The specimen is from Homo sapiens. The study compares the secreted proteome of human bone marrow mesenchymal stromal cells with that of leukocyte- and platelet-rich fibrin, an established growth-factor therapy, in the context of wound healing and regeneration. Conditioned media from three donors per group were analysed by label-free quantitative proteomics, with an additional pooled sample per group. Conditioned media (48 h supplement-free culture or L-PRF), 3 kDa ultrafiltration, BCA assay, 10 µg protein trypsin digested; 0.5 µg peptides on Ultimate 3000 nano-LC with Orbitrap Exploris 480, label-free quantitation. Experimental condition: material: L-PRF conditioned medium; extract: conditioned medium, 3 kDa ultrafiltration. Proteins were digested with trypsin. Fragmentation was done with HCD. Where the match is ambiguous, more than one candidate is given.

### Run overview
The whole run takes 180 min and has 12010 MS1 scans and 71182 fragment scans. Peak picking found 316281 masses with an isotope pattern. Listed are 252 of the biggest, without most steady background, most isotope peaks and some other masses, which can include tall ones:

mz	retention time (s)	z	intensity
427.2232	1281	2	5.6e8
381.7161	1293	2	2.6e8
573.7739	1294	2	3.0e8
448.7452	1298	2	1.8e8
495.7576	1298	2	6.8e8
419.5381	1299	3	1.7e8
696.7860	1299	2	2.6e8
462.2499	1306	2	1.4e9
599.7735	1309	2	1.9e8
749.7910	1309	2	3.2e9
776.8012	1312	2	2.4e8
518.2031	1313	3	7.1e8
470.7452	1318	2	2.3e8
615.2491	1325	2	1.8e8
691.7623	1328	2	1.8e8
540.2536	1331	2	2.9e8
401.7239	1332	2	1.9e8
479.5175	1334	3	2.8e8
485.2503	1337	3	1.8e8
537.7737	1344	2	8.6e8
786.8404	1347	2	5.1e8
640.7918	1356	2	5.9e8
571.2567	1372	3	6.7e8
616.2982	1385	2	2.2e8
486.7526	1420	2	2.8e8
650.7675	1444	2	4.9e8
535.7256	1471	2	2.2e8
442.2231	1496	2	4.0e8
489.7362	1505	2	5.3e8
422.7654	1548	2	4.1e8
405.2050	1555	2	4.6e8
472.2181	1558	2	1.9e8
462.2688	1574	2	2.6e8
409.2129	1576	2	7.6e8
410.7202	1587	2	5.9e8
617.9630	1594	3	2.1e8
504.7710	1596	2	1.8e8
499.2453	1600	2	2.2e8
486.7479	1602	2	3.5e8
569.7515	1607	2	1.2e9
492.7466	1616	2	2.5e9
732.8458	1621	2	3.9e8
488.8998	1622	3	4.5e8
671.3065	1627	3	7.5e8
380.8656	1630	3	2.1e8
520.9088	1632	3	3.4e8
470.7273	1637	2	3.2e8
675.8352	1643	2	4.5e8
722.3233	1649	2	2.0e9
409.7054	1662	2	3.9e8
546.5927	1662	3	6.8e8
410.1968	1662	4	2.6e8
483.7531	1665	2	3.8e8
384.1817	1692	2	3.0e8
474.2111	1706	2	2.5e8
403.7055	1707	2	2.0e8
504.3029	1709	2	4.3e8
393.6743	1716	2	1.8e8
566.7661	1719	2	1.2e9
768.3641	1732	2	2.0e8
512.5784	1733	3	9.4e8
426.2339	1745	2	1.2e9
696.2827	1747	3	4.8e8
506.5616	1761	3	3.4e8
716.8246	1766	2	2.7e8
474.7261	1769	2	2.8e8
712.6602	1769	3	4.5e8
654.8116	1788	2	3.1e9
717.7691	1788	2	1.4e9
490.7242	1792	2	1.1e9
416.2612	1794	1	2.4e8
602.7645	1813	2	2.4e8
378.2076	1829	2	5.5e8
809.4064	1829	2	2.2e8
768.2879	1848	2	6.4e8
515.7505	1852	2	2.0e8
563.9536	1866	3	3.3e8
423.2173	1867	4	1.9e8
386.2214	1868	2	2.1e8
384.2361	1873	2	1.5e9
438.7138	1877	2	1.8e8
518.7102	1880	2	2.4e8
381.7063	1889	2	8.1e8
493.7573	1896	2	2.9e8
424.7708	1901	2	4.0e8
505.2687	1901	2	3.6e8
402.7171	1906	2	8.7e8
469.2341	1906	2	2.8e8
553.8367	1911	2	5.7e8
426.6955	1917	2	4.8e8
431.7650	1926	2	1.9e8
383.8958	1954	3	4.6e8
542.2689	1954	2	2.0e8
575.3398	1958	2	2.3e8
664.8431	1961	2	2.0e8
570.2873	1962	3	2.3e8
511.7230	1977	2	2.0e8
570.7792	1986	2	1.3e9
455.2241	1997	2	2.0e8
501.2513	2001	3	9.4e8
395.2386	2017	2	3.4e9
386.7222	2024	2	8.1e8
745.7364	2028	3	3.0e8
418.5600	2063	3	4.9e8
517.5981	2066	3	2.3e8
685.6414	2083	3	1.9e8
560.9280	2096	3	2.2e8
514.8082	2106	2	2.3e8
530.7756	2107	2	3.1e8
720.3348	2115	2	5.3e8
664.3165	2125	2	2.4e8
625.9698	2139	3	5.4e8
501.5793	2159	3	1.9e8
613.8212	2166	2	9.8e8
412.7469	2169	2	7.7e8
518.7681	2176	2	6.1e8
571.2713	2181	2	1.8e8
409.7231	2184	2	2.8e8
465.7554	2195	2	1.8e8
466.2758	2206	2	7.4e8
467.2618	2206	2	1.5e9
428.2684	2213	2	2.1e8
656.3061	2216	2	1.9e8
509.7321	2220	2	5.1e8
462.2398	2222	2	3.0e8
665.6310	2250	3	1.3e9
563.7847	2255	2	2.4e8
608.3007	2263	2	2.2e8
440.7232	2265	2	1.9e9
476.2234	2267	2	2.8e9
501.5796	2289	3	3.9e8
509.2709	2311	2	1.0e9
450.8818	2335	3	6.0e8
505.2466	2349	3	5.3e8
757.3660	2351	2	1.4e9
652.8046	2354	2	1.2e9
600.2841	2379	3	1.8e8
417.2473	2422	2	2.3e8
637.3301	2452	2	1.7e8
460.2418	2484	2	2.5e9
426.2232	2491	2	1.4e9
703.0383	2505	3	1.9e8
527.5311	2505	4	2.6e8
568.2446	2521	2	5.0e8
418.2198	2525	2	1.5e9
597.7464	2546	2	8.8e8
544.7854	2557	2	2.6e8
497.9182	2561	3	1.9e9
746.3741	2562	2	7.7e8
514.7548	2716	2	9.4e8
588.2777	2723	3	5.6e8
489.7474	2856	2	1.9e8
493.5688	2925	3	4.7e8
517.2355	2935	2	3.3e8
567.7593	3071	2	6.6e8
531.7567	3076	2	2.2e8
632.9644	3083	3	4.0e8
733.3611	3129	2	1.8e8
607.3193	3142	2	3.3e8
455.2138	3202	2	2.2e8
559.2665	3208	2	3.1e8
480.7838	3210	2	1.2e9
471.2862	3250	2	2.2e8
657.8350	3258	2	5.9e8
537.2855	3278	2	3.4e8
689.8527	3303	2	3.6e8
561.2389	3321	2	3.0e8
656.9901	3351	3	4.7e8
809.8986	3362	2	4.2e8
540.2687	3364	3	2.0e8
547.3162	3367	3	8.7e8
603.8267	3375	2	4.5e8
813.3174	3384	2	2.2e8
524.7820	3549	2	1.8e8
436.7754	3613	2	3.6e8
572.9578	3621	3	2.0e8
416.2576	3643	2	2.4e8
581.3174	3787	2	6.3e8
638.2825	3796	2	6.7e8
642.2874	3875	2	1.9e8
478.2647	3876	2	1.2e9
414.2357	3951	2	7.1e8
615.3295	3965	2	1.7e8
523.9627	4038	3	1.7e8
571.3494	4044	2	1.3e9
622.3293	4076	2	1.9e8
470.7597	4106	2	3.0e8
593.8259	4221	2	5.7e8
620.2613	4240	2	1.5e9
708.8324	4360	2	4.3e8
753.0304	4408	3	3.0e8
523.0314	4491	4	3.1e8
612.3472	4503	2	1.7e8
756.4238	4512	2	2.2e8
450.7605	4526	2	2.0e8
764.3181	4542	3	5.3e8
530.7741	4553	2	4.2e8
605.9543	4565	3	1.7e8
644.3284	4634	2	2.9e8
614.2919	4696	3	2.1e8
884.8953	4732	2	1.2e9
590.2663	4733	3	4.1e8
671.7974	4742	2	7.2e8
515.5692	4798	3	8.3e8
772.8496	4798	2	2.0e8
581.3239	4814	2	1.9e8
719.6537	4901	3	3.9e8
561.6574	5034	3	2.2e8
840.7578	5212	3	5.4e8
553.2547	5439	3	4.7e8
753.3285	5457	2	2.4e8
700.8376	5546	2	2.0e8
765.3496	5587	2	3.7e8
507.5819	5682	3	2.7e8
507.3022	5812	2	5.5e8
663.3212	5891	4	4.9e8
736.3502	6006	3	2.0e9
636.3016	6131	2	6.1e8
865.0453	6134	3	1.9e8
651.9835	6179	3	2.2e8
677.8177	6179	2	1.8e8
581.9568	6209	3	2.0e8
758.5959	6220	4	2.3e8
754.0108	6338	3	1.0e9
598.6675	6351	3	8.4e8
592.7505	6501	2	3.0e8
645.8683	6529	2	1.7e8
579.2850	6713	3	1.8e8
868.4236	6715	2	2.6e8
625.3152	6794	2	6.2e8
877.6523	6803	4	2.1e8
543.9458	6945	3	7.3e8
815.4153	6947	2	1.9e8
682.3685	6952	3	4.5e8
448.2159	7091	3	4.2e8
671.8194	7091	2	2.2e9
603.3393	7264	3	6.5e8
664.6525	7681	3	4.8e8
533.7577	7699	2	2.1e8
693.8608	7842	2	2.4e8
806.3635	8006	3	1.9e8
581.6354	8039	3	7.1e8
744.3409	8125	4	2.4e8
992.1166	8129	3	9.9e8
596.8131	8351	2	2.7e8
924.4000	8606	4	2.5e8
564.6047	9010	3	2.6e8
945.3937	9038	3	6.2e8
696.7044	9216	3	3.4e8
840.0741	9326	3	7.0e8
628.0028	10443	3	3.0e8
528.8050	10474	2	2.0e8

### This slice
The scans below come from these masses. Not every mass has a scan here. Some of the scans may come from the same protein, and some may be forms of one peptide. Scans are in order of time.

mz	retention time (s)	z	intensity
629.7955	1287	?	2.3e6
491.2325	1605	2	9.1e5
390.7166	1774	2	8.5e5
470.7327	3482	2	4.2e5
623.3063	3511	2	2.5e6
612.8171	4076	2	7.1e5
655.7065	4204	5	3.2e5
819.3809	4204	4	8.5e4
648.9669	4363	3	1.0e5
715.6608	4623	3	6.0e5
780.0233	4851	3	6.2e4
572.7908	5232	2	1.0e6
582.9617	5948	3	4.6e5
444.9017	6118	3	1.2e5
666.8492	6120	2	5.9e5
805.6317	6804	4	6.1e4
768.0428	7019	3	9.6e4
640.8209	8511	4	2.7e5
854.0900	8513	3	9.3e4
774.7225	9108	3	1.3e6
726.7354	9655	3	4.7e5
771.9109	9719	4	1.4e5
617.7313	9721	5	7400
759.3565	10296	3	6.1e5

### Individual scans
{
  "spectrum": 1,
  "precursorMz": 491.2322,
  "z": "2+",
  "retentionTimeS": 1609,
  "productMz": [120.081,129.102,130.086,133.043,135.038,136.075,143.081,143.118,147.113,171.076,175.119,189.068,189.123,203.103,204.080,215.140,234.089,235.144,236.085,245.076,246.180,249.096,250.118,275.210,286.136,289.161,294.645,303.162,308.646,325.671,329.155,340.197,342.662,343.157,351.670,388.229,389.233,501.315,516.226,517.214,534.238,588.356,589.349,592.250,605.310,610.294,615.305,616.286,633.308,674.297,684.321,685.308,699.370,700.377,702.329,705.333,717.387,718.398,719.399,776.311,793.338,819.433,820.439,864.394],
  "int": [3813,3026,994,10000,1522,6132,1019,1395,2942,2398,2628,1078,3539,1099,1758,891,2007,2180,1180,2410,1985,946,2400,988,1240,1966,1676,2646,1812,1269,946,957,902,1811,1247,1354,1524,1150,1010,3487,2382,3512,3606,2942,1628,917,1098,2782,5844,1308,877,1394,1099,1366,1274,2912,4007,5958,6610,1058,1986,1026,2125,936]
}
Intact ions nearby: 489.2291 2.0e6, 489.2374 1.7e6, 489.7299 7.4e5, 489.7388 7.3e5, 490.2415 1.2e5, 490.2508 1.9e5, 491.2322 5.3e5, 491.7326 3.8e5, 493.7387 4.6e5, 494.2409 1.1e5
Leading candidate: QHGPNVC[Carbamidomethyl]AV [0.98]
Source protein: Transforming growth factor-beta-induced protein ig-h3 (TGFBI, Q15582)
Ion assignments:
133.043 → imm. C(cam)
189.123 → y2
249.096 → b2-NH3
308.646 → b6-NH3++
516.226 → b5-H2O
517.214 → b5-NH3
534.238 → b5
605.310 → a6
616.286 → b6-NH3
633.308 → b6
776.311 → b7-NH3
793.338 → b7

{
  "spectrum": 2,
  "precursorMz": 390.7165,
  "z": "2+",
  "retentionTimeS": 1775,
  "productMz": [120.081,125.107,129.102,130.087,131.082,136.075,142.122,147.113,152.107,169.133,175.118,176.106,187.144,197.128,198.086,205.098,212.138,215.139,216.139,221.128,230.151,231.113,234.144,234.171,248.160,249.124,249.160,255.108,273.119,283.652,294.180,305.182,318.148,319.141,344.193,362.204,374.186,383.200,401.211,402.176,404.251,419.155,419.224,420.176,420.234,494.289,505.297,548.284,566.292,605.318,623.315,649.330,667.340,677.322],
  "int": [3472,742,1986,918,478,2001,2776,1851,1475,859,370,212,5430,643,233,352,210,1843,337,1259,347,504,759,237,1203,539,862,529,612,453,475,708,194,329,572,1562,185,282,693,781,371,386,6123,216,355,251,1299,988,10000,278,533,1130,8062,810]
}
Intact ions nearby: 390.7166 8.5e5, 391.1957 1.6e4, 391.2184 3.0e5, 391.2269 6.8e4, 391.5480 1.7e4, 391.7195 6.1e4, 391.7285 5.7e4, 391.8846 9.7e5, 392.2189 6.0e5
Leading candidate: LTFQGSK [0.95]
Source protein: Neuronal cell adhesion molecule (NRCAM, Q92823)
Ion assignments:
120.081 → imm. F
129.102 → y1-H2O
130.087 → y1-NH3
147.113 → y1
187.144 → a2
197.128 → b2-H2O
215.139 → b2
221.128 → internal-TF-CO
231.113 → internal-TF-H2O
234.144 → y2
249.124 → internal-TF
255.108 → internal-QGS-H2O
273.119 → internal-QGS
283.652 → y5++
344.193 → b3-H2O
362.204 → b3
401.211 → y4-H2O
419.224 → y4
548.284 → y5-H2O
566.292 → y5
649.330 → y6-H2O
667.340 → y6

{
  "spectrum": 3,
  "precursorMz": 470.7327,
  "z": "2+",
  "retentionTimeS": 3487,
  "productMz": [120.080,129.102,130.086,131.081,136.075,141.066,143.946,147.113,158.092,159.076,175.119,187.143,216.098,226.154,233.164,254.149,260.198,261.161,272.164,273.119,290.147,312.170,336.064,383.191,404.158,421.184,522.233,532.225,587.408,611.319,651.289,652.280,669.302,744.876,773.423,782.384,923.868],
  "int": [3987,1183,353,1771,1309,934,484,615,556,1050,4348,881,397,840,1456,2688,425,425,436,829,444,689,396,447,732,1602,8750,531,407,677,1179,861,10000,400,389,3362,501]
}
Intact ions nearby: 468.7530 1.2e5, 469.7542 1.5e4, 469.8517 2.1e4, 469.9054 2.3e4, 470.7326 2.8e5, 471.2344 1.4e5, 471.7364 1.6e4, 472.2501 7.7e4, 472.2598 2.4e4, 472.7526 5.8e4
Leading candidate: GTLFTMDR [0.99]
Source protein: Transforming growth factor-beta-induced protein ig-h3 (TGFBI, Q15582)
Ion assignments:
120.080 → imm. F
131.081 → a2
141.066 → b2-H2O
158.092 → y1-NH3
159.076 → b2
175.119 → y1
233.164 → internal-LF-CO
254.149 → b3-H2O
261.161 → internal-LF
272.164 → b3
273.119 → y2-NH3
290.147 → y2
404.158 → y3-NH3
421.184 → y3
522.233 → y4
651.289 → y5-H2O
652.280 → y5-NH3
669.302 → y5
782.384 → y6

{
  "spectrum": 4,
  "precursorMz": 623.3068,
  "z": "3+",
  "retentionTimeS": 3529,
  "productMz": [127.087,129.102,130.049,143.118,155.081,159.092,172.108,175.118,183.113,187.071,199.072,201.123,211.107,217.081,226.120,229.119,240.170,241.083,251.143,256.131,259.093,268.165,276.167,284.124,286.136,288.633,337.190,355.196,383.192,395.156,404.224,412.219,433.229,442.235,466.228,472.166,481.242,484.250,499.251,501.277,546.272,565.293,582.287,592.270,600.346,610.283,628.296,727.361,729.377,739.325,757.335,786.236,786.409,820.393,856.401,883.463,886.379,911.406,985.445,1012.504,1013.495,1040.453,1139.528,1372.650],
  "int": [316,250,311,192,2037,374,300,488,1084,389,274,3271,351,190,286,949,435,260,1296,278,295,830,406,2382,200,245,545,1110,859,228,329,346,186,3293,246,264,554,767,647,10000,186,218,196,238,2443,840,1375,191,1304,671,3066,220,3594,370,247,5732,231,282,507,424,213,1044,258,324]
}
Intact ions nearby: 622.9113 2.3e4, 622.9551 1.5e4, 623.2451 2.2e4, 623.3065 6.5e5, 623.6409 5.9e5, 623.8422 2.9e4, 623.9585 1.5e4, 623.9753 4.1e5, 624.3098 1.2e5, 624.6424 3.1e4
Leading candidate: EVPGLSGSEEPGEVPQTR [0.99]
Source protein: Protein unc-13 homolog D (UNC13D, Q70J99)
Ion assignments:
127.087 → internal-PG-CO
155.081 → internal-PG
175.118 → y1
187.071 → internal-GE
199.072 → internal-SE-H2O
201.123 → a2
211.107 → b2-H2O
217.081 → internal-SE
226.120 → internal-PQ
229.119 → b2
241.083 → internal-EE-H2O
251.143 → y4++
259.093 → internal-EE
268.165 → internal-PGL
276.167 → y2
284.124 → internal-EPG
355.196 → a4
383.192 → b4
404.224 → y3
412.219 → internal-PGLSG
433.229 → y8-H2O++
442.235 → y8++
484.250 → y4-NH3
499.251 → internal-PGLSGS
501.277 → y4
565.293 → b6-H2O
600.346 → y5
727.361 → b8
786.409 → y7
820.393 → y16++
856.401 → b9
883.463 → y8
985.445 → b10
1012.504 → y9
1139.528 → b12

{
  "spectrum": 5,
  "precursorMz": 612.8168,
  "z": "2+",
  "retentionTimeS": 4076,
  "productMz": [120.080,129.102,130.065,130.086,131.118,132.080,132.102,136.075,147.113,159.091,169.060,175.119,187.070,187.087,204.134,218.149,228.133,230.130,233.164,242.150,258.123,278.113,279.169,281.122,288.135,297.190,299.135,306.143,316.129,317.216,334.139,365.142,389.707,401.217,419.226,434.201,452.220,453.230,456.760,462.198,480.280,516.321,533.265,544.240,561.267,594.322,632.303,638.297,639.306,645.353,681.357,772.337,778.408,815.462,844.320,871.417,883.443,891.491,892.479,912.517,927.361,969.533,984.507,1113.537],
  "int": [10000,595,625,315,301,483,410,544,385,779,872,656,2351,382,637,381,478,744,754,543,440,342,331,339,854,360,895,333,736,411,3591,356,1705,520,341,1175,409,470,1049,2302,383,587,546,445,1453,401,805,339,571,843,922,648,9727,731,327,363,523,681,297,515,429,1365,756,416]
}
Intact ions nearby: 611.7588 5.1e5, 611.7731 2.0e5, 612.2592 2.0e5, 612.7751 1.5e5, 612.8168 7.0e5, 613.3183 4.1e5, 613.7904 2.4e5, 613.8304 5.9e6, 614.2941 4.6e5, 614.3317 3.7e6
Leading candidate: EGFIPSNYVAK [0.99]
Source protein: Tyrosine-protein kinase Lyn (LYN, P07948)
Ion assignments:
120.080 → imm. F
129.102 → y1-H2O
130.086 → y1-NH3
136.075 → imm. Y
147.113 → y1
169.060 → b2-H2O
187.070 → b2
218.149 → y2
278.113 → internal-NY
281.122 → internal-PSN-H2O
299.135 → internal-PSN
306.143 → a3
316.129 → b3-H2O
317.216 → y3
334.139 → b3
365.142 → internal-SNY
389.707 → y7++
462.198 → internal-PSNY
480.280 → y4
561.267 → internal-PSNYV
594.322 → y5
632.303 → internal-PSNYVA
681.357 → y6
778.408 → y7
891.491 → y8

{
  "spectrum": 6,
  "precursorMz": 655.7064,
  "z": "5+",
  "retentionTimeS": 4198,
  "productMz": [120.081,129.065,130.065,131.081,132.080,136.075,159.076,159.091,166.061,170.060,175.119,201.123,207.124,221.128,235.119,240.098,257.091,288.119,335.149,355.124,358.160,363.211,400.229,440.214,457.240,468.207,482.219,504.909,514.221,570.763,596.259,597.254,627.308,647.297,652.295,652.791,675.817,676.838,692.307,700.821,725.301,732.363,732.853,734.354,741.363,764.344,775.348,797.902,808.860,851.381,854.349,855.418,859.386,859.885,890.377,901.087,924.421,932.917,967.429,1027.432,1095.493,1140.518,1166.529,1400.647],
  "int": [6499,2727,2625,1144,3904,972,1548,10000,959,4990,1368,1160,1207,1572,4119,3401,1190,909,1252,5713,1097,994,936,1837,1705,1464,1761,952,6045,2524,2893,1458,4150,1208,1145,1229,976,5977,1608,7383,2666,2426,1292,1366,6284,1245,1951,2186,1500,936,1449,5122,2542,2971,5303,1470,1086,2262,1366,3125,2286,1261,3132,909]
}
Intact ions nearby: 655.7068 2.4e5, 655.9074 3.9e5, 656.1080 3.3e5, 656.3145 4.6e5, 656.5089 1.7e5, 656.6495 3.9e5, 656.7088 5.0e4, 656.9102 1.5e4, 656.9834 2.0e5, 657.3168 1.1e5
Leading candidate: WSAETPHKPQFTFTSEPHAQLEENFC[Carbamidomethyl]R [0.99]
Source protein: Hepatocyte growth factor-like protein (MST1, P26927)
Ion assignments:
120.081 → imm. F
159.091 → imm. W
175.119 → y1
288.119 → internal-SAE
335.149 → y2
363.211 → internal-PHK
482.219 → y3
596.259 → y4
652.295 → y10++
652.791 → y10++ M+1
692.307 → y11-NH3++
700.821 → y11++
725.301 → y5
808.860 → y13++
854.349 → y6
859.386 → y14++
859.885 → y14++ M+1
932.917 → y15++
967.429 → y7
1095.493 → y8
1166.529 → y9
1400.647 → y11

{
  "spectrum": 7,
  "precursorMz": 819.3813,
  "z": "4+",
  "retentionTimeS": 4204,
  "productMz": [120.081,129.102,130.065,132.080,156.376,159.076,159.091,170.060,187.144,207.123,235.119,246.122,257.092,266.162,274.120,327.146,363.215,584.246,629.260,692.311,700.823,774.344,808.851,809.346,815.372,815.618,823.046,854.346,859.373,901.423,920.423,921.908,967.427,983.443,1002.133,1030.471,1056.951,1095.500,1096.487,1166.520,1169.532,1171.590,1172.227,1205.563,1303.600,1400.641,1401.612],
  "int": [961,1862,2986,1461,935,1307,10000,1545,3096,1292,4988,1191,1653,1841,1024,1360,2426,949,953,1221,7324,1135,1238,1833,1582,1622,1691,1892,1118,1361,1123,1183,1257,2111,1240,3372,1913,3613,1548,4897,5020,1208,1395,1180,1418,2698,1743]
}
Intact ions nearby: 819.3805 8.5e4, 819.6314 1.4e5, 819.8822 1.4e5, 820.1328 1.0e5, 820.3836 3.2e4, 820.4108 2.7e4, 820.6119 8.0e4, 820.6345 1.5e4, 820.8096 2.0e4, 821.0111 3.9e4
The same neutral mass as scan 6, at another charge and at about the same time. The peaks in common include that scan's y6, y7, y8, y9, y11, y11++, y13++ and y14++.
Leading candidate: WSAETPHKPQFTFTSEPHAQLEENFC[Carbamidomethyl]R [0.90]
Source protein: Hepatocyte growth factor-like protein (MST1, P26927)
Ion assignments:
120.081 → imm. F
159.076 → internal-SA
159.091 → imm. W
207.123 → internal-PH-CO
235.119 → internal-PH
246.122 → a2
266.162 → internal-HK
274.120 → b2
327.146 → b3-H2O
363.215 → internal-PHK
692.311 → y11-NH3++
700.823 → y11++
808.851 → y13++
809.346 → b7
854.346 → y6
859.373 → y14++
920.423 → b8-NH3
967.427 → y7
983.443 → y16++
1095.500 → y8
1166.520 → y9
1169.532 → y19++
1303.600 → y10
1400.641 → y11

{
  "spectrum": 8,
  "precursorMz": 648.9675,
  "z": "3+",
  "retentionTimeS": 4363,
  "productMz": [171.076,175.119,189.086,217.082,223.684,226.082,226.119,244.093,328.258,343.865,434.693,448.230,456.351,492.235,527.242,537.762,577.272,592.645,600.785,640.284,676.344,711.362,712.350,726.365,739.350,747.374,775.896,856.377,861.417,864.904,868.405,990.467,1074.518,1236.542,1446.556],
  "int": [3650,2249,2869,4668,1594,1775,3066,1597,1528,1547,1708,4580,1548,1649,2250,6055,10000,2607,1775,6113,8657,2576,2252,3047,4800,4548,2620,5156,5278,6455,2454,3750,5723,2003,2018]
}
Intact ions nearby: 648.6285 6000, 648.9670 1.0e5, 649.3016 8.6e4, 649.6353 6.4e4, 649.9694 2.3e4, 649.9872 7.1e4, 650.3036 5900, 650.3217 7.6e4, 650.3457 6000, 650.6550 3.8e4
Leading candidate: TDPRPC[Carbamidomethyl]EVENAVESWR [0.99]
Source protein: F-actin-capping protein subunit alpha-2 (CAPZA2, P47755)
Ion assignments:
175.119 → y1
189.086 → a2
217.082 → b2
226.082 → internal-EN-H2O
244.093 → internal-EN
448.230 → y3
577.272 → y4
600.785 → y10-H2O++
640.284 → internal-PRPC[Carbamidomethyl]E
676.344 → y5
739.350 → internal-PRPC[Carbamidomethyl]EV
747.374 → y6
856.377 → b7
861.417 → y7
864.904 → y14++
990.467 → y8

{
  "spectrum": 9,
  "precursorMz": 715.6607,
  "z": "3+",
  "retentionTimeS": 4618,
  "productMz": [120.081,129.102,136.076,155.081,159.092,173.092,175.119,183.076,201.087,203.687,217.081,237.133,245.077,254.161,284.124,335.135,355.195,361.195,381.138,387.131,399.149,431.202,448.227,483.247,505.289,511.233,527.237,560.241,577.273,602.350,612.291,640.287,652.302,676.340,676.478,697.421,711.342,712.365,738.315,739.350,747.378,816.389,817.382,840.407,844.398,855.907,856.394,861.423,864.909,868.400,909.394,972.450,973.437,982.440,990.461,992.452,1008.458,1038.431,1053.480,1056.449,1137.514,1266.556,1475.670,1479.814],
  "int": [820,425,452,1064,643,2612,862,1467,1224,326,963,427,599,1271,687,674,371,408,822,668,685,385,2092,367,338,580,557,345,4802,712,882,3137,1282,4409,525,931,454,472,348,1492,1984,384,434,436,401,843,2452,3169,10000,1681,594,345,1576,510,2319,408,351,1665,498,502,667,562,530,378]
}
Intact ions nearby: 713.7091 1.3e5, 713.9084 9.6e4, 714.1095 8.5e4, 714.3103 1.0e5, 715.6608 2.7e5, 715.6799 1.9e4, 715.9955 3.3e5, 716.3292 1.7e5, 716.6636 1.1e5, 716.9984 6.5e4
Compared with scan 8, the neutral mass is about 200.08 Da heavier. Shared peaks include that scan's y1, y3, y4, y5, y6, y7, y8 and y14++. Moved by the same mass: scan 8's b7 to 1056.449 (b9 here).
Leading candidate: EATDPRPC[Carbamidomethyl]EVENAVESWR [0.99]
Source protein: F-actin-capping protein subunit alpha-2 (CAPZA2, P47755)
Ion assignments:
159.092 → imm. W
173.092 → a2
175.119 → y1
183.076 → b2-H2O
201.087 → b2
217.081 → internal-TD
254.161 → internal-PR
284.124 → b3-H2O
361.195 → y2
387.131 → internal-PC[Carbamidomethyl]E
399.149 → b4-H2O
431.202 → y3-NH3
448.227 → y3
560.241 → y4-NH3
577.273 → y4
640.287 → internal-PRPC[Carbamidomethyl]E
652.302 → b6-H2O
676.340 → y5
739.350 → internal-PRPC[Carbamidomethyl]EV
747.378 → y6
816.389 → y13++
844.398 → y7-NH3
855.907 → y14-H2O++
856.394 → y14-NH3++
861.423 → y7
864.909 → y14++
909.394 → b8-H2O
972.450 → y8-H2O
973.437 → y8-NH3
990.461 → y8
1008.458 → y17++
1038.431 → b9-H2O
1056.449 → b9
1137.514 → b10-H2O
1266.556 → b11-H2O
1475.670 → y12

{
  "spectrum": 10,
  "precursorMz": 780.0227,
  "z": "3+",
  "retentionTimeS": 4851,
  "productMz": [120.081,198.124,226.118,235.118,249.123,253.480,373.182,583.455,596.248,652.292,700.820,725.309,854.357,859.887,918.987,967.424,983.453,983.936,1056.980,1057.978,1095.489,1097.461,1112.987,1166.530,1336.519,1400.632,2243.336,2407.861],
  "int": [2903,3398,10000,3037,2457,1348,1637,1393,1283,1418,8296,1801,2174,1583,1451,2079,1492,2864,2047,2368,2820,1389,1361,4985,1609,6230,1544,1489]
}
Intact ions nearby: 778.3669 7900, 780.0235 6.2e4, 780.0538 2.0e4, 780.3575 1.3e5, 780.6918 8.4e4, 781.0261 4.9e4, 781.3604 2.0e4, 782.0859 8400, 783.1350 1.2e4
Against scan 6, this peptide measures about 936.45 Da lighter. The peaks in common include that scan's y5, y6, y7, y8, y9, y10++, y11 and y11++.
Leading candidate: PQFTFTSEPHAQLEENFC[Carbamidomethyl]R [0.99]
Source protein: Hepatocyte growth factor-like protein (MST1, P26927)
Ion assignments:
120.081 → imm. F
198.124 → a2
226.118 → b2
235.118 → internal-PH
249.123 → internal-FT
373.182 → b3
652.292 → y10++
700.820 → y11++
725.309 → y5
854.357 → y6
967.424 → y7
983.453 → y16++
1056.980 → y17++
1095.489 → y8
1166.530 → y9
1400.632 → y11

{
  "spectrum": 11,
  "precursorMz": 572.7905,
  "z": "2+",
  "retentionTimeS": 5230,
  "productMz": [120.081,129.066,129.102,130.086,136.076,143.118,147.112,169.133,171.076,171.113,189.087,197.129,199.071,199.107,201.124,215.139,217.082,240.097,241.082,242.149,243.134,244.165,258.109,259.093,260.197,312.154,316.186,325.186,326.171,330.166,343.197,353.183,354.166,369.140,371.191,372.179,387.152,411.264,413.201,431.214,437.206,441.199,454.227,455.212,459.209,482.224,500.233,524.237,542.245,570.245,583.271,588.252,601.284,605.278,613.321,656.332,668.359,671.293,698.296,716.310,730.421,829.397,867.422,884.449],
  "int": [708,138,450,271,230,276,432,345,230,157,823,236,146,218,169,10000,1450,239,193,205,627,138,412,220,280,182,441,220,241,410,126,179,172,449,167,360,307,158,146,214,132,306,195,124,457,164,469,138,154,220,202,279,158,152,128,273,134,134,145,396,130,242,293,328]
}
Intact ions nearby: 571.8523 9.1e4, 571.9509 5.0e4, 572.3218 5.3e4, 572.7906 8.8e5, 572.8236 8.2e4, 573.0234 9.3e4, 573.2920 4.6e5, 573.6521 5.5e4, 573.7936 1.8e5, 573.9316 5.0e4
Leading candidate: SELEEQLTPV [0.99]
Source protein: Apolipoprotein E (APOE, P02649)
Ion assignments:
171.113 → internal-TP-CO
189.087 → a2
197.129 → y2-H2O
199.071 → b2-H2O
199.107 → internal-TP
215.139 → y2
217.082 → b2
240.097 → internal-EQ-H2O
241.082 → internal-EE-H2O
242.149 → internal-QL
243.134 → internal-EL
258.109 → internal-EQ
259.093 → internal-EE
312.154 → b3-H2O
316.186 → y3
325.186 → internal-QLT-H2O
330.166 → b3
343.197 → internal-QLT
353.183 → internal-EQL-H2O
354.166 → internal-ELE-H2O
369.140 → internal-EEQ-H2O
371.191 → internal-EQL
372.179 → internal-ELE
387.152 → internal-EEQ
411.264 → y4-H2O
431.214 → a4
441.199 → b4-H2O
459.209 → b4
500.233 → internal-LEEQ
570.245 → b5-H2O
588.252 → b5
668.359 → y6-H2O
698.296 → b6-H2O
716.310 → b6
829.397 → b7

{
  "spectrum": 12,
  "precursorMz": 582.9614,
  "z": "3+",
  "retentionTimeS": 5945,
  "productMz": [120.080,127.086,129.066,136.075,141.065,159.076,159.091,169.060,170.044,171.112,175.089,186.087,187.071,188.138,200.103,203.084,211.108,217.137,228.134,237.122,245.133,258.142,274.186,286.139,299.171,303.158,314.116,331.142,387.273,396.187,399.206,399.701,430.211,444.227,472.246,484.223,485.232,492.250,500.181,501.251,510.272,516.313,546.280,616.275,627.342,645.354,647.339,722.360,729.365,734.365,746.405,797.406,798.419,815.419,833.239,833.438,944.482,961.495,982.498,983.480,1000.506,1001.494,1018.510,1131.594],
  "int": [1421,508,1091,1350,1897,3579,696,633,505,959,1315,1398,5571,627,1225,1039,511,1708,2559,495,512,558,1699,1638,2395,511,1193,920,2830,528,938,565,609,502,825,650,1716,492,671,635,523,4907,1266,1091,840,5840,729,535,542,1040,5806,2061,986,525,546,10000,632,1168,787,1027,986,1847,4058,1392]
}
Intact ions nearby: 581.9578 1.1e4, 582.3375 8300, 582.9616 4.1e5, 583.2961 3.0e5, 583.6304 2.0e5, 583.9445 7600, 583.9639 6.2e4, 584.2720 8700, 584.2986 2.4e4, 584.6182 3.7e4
Leading candidate: GEVQAMLGQSTEELRV [0.99]
Source protein: Apolipoprotein E (APOE, P02649)
Ion assignments:
159.076 → a2
169.060 → b2-H2O
171.112 → internal-LG
175.089 → internal-AM-CO
186.087 → internal-GQ
187.071 → b2
200.103 → internal-QA
203.084 → internal-AM
217.137 → internal-ML-CO
228.134 → internal-VQ
245.133 → internal-ML
258.142 → a3
274.186 → y2
286.139 → b3
299.171 → internal-VQA
331.142 → internal-QAM
387.273 → y3
396.187 → b4-H2O
430.211 → internal-VQAM
444.227 → internal-QAML
472.246 → y8-H2O++
485.232 → b5
501.251 → y9-NH3++
516.313 → y4
616.275 → b6
627.342 → y5-H2O
645.354 → y5
722.360 → y13-H2O++
729.365 → b7
746.405 → y6
815.419 → y7-H2O
833.438 → y7
944.482 → y8-NH3
961.495 → y8
1000.506 → y9-H2O
1001.494 → y9-NH3
1018.510 → y9
1131.594 → y10

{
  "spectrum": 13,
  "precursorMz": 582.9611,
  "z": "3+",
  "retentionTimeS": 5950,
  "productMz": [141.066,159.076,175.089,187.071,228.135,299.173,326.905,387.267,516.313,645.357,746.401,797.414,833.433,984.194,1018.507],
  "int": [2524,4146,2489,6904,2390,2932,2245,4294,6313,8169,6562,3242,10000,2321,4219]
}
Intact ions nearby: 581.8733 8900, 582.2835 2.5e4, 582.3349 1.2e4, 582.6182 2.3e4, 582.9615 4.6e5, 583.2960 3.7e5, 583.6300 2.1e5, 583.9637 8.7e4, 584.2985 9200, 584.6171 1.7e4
The same precursor as scan 12 and at about the same time. The peaks in common include scan 12's b2, y3, y4, y5, y6, y7 and y9.
Leading candidate: GEVQAMLGQSTEELRV [0.90]
Source protein: Apolipoprotein E (APOE, P02649)
Ion assignments:
159.076 → a2
187.071 → b2
228.135 → internal-VQ
299.173 → internal-VQA
387.267 → y3
516.313 → y4
645.357 → y5
746.401 → y6
833.433 → y7
1018.507 → y9

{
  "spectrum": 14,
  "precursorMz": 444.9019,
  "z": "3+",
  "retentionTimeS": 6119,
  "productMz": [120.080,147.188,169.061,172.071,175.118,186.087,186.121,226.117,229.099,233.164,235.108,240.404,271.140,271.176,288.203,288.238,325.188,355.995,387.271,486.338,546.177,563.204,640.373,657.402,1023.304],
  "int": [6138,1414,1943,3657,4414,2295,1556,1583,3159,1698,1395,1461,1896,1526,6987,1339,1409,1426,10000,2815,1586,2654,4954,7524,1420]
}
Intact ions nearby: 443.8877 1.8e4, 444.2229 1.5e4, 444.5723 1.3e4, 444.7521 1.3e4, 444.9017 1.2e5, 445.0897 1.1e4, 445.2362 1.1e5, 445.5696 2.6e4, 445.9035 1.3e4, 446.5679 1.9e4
Leading candidate: GQDDFLGNVVLR [0.99]
Source protein: Protein unc-13 homolog D (UNC13D, Q70J99)
Ion assignments:
120.080 → imm. F
169.061 → b2-NH3
172.071 → internal-GN
175.118 → y1
186.087 → b2
271.140 → internal-GNV
271.176 → y2-NH3
288.203 → y2
387.271 → y3
486.338 → y4
546.177 → b5-NH3
563.204 → b5
640.373 → y6-NH3
657.402 → y6

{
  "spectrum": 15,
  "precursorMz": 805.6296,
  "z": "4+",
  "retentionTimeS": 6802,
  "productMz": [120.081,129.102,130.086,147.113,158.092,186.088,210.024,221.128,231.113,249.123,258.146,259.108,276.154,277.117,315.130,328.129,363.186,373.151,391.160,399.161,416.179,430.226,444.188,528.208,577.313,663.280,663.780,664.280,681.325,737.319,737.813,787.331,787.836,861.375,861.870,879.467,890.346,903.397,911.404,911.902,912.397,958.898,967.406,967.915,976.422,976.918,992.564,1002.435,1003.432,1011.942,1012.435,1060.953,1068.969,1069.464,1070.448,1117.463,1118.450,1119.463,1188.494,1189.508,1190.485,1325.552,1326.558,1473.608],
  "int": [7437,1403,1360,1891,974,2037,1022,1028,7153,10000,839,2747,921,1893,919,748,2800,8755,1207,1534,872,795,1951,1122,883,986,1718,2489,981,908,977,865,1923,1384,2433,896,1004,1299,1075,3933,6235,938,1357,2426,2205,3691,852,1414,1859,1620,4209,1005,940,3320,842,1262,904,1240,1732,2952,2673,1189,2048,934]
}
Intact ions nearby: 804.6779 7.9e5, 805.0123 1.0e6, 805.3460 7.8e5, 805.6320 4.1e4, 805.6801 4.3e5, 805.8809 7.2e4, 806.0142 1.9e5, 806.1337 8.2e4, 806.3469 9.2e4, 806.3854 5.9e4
Leading candidate: unassigned

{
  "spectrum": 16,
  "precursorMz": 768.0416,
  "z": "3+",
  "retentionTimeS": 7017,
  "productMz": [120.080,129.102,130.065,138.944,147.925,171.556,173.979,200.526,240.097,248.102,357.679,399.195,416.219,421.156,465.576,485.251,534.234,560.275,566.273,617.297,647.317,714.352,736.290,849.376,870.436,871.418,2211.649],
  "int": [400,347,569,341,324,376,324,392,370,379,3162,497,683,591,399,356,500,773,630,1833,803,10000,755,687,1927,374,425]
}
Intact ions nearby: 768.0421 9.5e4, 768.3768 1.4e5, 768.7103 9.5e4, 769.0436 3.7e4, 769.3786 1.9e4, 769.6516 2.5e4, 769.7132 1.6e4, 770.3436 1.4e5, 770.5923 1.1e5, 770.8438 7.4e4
Leading candidate: SDPYC[Carbamidomethyl]LLGIEQGVGVPGGSPGSR [0.90]
Source protein: Protein unc-13 homolog D (UNC13D, Q70J99)
Ion assignments:
357.679 → y8++
399.195 → y4-NH3
416.219 → y4
485.251 → y11++
534.234 → internal-PYC[Carbamidomethyl]L
560.275 → y6
617.297 → y7
647.317 → internal-PYC[Carbamidomethyl]LL
714.352 → y8
736.290 → b6
849.376 → b7
870.436 → y10

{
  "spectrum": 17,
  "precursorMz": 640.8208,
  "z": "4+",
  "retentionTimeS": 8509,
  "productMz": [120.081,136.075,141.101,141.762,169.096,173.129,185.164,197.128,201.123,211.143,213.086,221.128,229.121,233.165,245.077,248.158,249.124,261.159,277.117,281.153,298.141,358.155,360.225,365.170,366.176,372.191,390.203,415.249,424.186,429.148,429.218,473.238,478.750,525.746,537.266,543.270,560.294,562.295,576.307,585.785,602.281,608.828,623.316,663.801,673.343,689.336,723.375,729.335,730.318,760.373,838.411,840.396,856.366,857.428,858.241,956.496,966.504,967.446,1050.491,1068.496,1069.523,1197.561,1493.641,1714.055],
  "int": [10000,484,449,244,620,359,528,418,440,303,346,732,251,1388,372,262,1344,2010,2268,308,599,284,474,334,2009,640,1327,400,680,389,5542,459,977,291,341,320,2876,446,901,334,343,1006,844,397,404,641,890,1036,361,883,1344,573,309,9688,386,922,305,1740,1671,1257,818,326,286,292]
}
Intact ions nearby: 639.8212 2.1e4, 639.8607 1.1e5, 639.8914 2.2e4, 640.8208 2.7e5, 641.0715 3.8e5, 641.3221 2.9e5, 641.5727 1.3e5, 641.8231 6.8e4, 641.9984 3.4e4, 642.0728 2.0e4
Leading candidate: DLHPLFDETFEFLVPAEPC[Carbamidomethyl]RK [0.99]
Source protein: Protein unc-13 homolog D (UNC13D, Q70J99)
Ion assignments:
120.081 → imm. F
141.101 → internal-PA-CO
169.096 → internal-PA
197.128 → internal-VP
201.123 → a2
211.143 → internal-PL
221.128 → internal-TF-CO
229.121 → b2
233.165 → internal-LF-CO
245.077 → internal-DE
249.124 → internal-TF
261.159 → internal-LF
277.117 → internal-FE
298.141 → internal-PAE
360.225 → internal-FLV
366.176 → b3
372.191 → internal-EFL-H2O
390.203 → internal-EFL
424.186 → internal-FEF
429.218 → y7++
473.238 → internal-PLFD
478.750 → y8++
525.746 → b9-H2O++
537.266 → internal-FEFL
543.270 → y4-NH3
560.294 → y4
576.307 → b5
602.281 → internal-PLFDE
608.828 → y10++
663.801 → b11-H2O++
673.343 → y11++
689.336 → y5
723.375 → b6
760.373 → y6
838.411 → b7
840.396 → y7-NH3
857.428 → y7
956.496 → y8
967.446 → b8
1050.491 → b9-H2O
1068.496 → b9
1197.561 → b10-H2O

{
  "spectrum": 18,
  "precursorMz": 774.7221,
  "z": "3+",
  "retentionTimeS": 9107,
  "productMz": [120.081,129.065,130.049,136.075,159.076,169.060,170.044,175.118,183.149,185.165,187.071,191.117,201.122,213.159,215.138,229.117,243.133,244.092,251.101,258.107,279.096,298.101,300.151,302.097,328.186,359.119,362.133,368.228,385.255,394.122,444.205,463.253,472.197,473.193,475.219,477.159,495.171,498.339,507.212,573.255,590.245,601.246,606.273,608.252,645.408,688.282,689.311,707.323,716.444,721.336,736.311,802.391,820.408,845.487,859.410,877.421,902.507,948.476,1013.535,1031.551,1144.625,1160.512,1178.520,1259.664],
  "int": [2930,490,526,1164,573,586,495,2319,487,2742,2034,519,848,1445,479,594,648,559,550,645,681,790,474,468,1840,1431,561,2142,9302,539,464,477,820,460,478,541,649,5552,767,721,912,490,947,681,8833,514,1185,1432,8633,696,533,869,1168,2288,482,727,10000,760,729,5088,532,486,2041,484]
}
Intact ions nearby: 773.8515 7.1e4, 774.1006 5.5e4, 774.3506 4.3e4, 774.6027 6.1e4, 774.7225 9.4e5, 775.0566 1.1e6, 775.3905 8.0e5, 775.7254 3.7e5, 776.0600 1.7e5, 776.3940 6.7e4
Leading candidate: VLDYDTLGADDLEGEAFLPLR [0.99]
Source protein: Protein unc-13 homolog D (UNC13D, Q70J99)
Ion assignments:
120.081 → imm. F
129.065 → internal-GA
136.075 → imm. Y
159.076 → internal-AD-CO
175.118 → y1
185.165 → a2
187.071 → internal-AD
201.122 → internal-LD-CO
213.159 → b2
215.138 → internal-TL
229.117 → internal-LD
243.133 → internal-LE
244.092 → internal-GAD
251.101 → internal-DY-CO
258.107 → internal-GEA
279.096 → internal-DY
302.097 → internal-ADD
328.186 → b3
359.119 → internal-GADD
368.228 → y3-NH3
385.255 → y3
394.122 → internal-DYD
495.171 → internal-DYDT
498.339 → y4
606.273 → b5
645.408 → y5
689.311 → b6-H2O
707.323 → b6
716.444 → y6
802.391 → b7-H2O
820.408 → b7
845.487 → y7
859.410 → b8-H2O
877.421 → b8
902.507 → y8
1013.535 → y9-H2O
1031.551 → y9
1144.625 → y10
1160.512 → b11-H2O
1178.520 → b11
1259.664 → y11

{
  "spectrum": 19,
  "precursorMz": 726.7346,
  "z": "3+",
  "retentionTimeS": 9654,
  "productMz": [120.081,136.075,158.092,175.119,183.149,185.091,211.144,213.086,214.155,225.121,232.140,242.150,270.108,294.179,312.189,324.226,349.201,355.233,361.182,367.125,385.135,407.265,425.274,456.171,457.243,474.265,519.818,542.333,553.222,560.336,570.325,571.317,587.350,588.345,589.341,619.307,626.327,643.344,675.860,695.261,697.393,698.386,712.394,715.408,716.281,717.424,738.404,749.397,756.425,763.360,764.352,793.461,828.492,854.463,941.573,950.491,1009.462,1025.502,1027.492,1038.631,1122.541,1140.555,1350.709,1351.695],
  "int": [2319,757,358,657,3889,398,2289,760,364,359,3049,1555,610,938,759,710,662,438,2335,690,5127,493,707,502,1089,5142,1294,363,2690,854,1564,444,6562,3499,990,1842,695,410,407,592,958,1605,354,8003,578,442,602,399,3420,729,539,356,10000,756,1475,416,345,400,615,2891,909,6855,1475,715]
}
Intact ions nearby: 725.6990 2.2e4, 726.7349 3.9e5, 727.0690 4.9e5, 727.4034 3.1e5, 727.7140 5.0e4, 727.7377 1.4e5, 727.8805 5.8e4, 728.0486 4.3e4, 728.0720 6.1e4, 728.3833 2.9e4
Leading candidate: LPLTYPAPN[Deamidated]GDPILQLLEGR [0.90]
Source protein: Protein unc-13 homolog D (UNC13D, Q70J99)
Ion assignments:
136.075 → imm. Y
158.092 → y1-NH3
175.119 → y1
183.149 → a2
185.091 → internal-PN[Deamidated]-CO
211.144 → b2
213.086 → internal-PN[Deamidated]
214.155 → internal-LQ-CO
232.140 → y2
242.150 → internal-LQ
270.108 → internal-PN[Deamidated]G
294.179 → y5++
312.189 → internal-PLT
324.226 → b3
349.201 → y6-H2O++
355.233 → internal-ILQ
361.182 → y3
385.135 → internal-PN[Deamidated]GD
407.265 → b4-H2O
425.274 → b4
457.243 → y4-NH3
474.265 → y4
519.818 → y9++
553.222 → internal-PAPN[Deamidated]GD
570.325 → b5-H2O
587.350 → y5
588.345 → b5
643.344 → internal-PLTYPA
697.393 → y6-H2O
698.386 → y6-NH3
715.408 → y6
738.404 → y14-H2O++
756.425 → b7
828.492 → y7
941.573 → y8
950.491 → b9-H2O
1038.631 → y9
1122.541 → b11-H2O
1140.555 → b11

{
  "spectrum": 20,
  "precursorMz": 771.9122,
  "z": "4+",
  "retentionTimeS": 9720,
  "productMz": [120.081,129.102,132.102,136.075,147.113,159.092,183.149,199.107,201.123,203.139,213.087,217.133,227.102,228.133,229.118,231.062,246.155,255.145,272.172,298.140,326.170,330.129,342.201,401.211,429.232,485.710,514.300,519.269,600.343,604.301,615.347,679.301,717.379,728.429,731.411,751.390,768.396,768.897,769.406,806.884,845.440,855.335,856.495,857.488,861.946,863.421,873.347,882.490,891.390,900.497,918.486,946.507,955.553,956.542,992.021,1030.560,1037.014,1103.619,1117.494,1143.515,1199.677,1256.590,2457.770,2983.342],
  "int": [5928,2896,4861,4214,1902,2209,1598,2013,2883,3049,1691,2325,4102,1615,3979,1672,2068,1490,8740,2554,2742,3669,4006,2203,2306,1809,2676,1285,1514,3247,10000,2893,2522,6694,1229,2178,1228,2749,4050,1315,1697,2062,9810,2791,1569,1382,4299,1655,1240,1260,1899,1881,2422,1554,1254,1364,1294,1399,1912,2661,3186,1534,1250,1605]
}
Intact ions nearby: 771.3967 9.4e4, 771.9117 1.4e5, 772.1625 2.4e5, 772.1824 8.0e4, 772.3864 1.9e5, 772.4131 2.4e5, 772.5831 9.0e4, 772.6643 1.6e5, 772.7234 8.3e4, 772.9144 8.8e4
Leading candidate: VELLSASSLLPLDSNGSSDPFVQLTLEPR [0.90]
Source protein: Protein unc-13 homolog D (UNC13D, Q70J99)
Ion assignments:
120.081 → imm. F
199.107 → internal-EP-CO
201.123 → a2
213.087 → internal-DP
227.102 → internal-EP
228.133 → internal-VQ
229.118 → b2
255.145 → y2-NH3
272.172 → y2
326.170 → internal-PLD
342.201 → b3
401.211 → y3
514.300 → y4
600.343 → y10++
615.347 → y5
728.429 → y6
769.406 → b8-H2O
856.495 → y7
882.490 → b9-H2O
900.497 → b9
955.553 → y8
1199.677 → y10

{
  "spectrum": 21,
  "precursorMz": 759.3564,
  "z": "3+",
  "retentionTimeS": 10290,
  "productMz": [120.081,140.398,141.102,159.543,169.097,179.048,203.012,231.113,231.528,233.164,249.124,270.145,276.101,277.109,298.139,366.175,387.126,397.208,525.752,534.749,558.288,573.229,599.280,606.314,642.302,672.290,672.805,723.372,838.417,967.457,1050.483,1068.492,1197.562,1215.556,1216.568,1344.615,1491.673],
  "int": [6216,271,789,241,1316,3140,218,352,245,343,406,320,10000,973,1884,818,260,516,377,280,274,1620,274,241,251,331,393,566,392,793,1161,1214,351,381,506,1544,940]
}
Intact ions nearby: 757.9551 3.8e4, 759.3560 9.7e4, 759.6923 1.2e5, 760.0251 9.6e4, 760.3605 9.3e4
Compared with scan 17, the neutral mass is about 284.21 Da lighter. The peaks in common include scan 17's b3, b6, b7, b8 and b9. Shifted by that mass: that scan's y7 to 573.229 (y5 here), y8 to 672.290 (y6 here).
Leading candidate: DLHPLFDETFEFLVPAEPC[Carbamidomethyl] [0.99]
Source protein: Protein unc-13 homolog D (UNC13D, Q70J99)
Ion assignments:
120.081 → imm. F
141.102 → internal-PA-CO
169.097 → internal-PA
179.048 → y1
231.113 → internal-TF-H2O
249.124 → internal-TF
276.101 → y2
298.139 → internal-PAE
366.175 → b3
387.126 → y3-H2O
397.208 → internal-VPAE
525.752 → b9-H2O++
534.749 → b9++
573.229 → y5
599.280 → b10-H2O++
672.290 → y6
672.805 → b11++
723.372 → b6
838.417 → b7
967.457 → b8
1050.483 → b9-H2O
1068.492 → b9
1197.562 → b10-H2O
1215.556 → b10
1216.568 → b10 M+1
1344.615 → b11
1491.673 → b12

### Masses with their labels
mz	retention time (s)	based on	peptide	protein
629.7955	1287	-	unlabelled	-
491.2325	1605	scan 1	QHGPNVC[Carbamidomethyl]AV	TGFBI
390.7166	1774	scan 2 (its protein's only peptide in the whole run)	LTFQGSK	NRCAM (rests on one peptide)
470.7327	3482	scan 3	GTLFTMDR	TGFBI
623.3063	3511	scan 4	EVPGLSGSEEPGEVPQTR	UNC13D
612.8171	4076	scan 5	EGFIPSNYVAK	LYN
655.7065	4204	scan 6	WSAETPHKPQFTFTSEPHAQLEENFC[Carbamidomethyl]R	MST1
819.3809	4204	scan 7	WSAETPHKPQFTFTSEPHAQLEENFC[Carbamidomethyl]R	MST1
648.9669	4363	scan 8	TDPRPC[Carbamidomethyl]EVENAVESWR	CAPZA2
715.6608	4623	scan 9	EATDPRPC[Carbamidomethyl]EVENAVESWR	CAPZA2
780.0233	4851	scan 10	PQFTFTSEPHAQLEENFC[Carbamidomethyl]R	MST1
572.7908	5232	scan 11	SELEEQLTPV	APOE
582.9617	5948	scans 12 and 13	GEVQAMLGQSTEELRV	APOE
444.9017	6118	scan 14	GQDDFLGNVVLR	UNC13D
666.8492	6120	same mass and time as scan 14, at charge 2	GQDDFLGNVVLR	UNC13D
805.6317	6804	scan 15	unlabelled	-
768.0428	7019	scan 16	SDPYC[Carbamidomethyl]LLGIEQGVGVPGGSPGSR	UNC13D
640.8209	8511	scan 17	DLHPLFDETFEFLVPAEPC[Carbamidomethyl]RK	UNC13D
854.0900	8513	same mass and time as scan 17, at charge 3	DLHPLFDETFEFLVPAEPC[Carbamidomethyl]RK	UNC13D
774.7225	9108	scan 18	VLDYDTLGADDLEGEAFLPLR	UNC13D
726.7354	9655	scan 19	LPLTYPAPN[Deamidated]GDPILQLLEGR	UNC13D
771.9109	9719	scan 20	VELLSASSLLPLDSNGSSDPFVQLTLEPR	UNC13D
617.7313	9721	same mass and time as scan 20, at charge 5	VELLSASSLLPLDSNGSSDPFVQLTLEPR	UNC13D
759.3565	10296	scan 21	DLHPLFDETFEFLVPAEPC[Carbamidomethyl]	UNC13D

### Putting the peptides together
- Scans 1 and 3: 2 peptides of Transforming growth factor-beta-induced protein ig-h3 (TGFBI, Q15582). These scans cover residues 43-51 and 489-496 of its 683 residues.
- Scans 4, 14, 16, 17, 18, 19, 20 and 21: 8 peptides of Protein unc-13 homolog D (UNC13D, Q70J99). These scans cover residues 132-154, 238-249, 929-957, 974-994 and 1003-1061 of its 1090 residues.
- Scans 6, 7 and 10: 2 peptides of Hepatocyte growth factor-like protein (MST1, P26927). These scans cover residues 394-420 of its 711 residues.
- Scans 8 and 9: 2 peptides of F-actin-capping protein subunit alpha-2 (CAPZA2, P47755). These scans cover residues 104-121 of its 286 residues.
- Scans 11, 12 and 13: 2 peptides of Apolipoprotein E (APOE, P02649). These scans cover residues 94-103 and 138-153 of its 317 residues.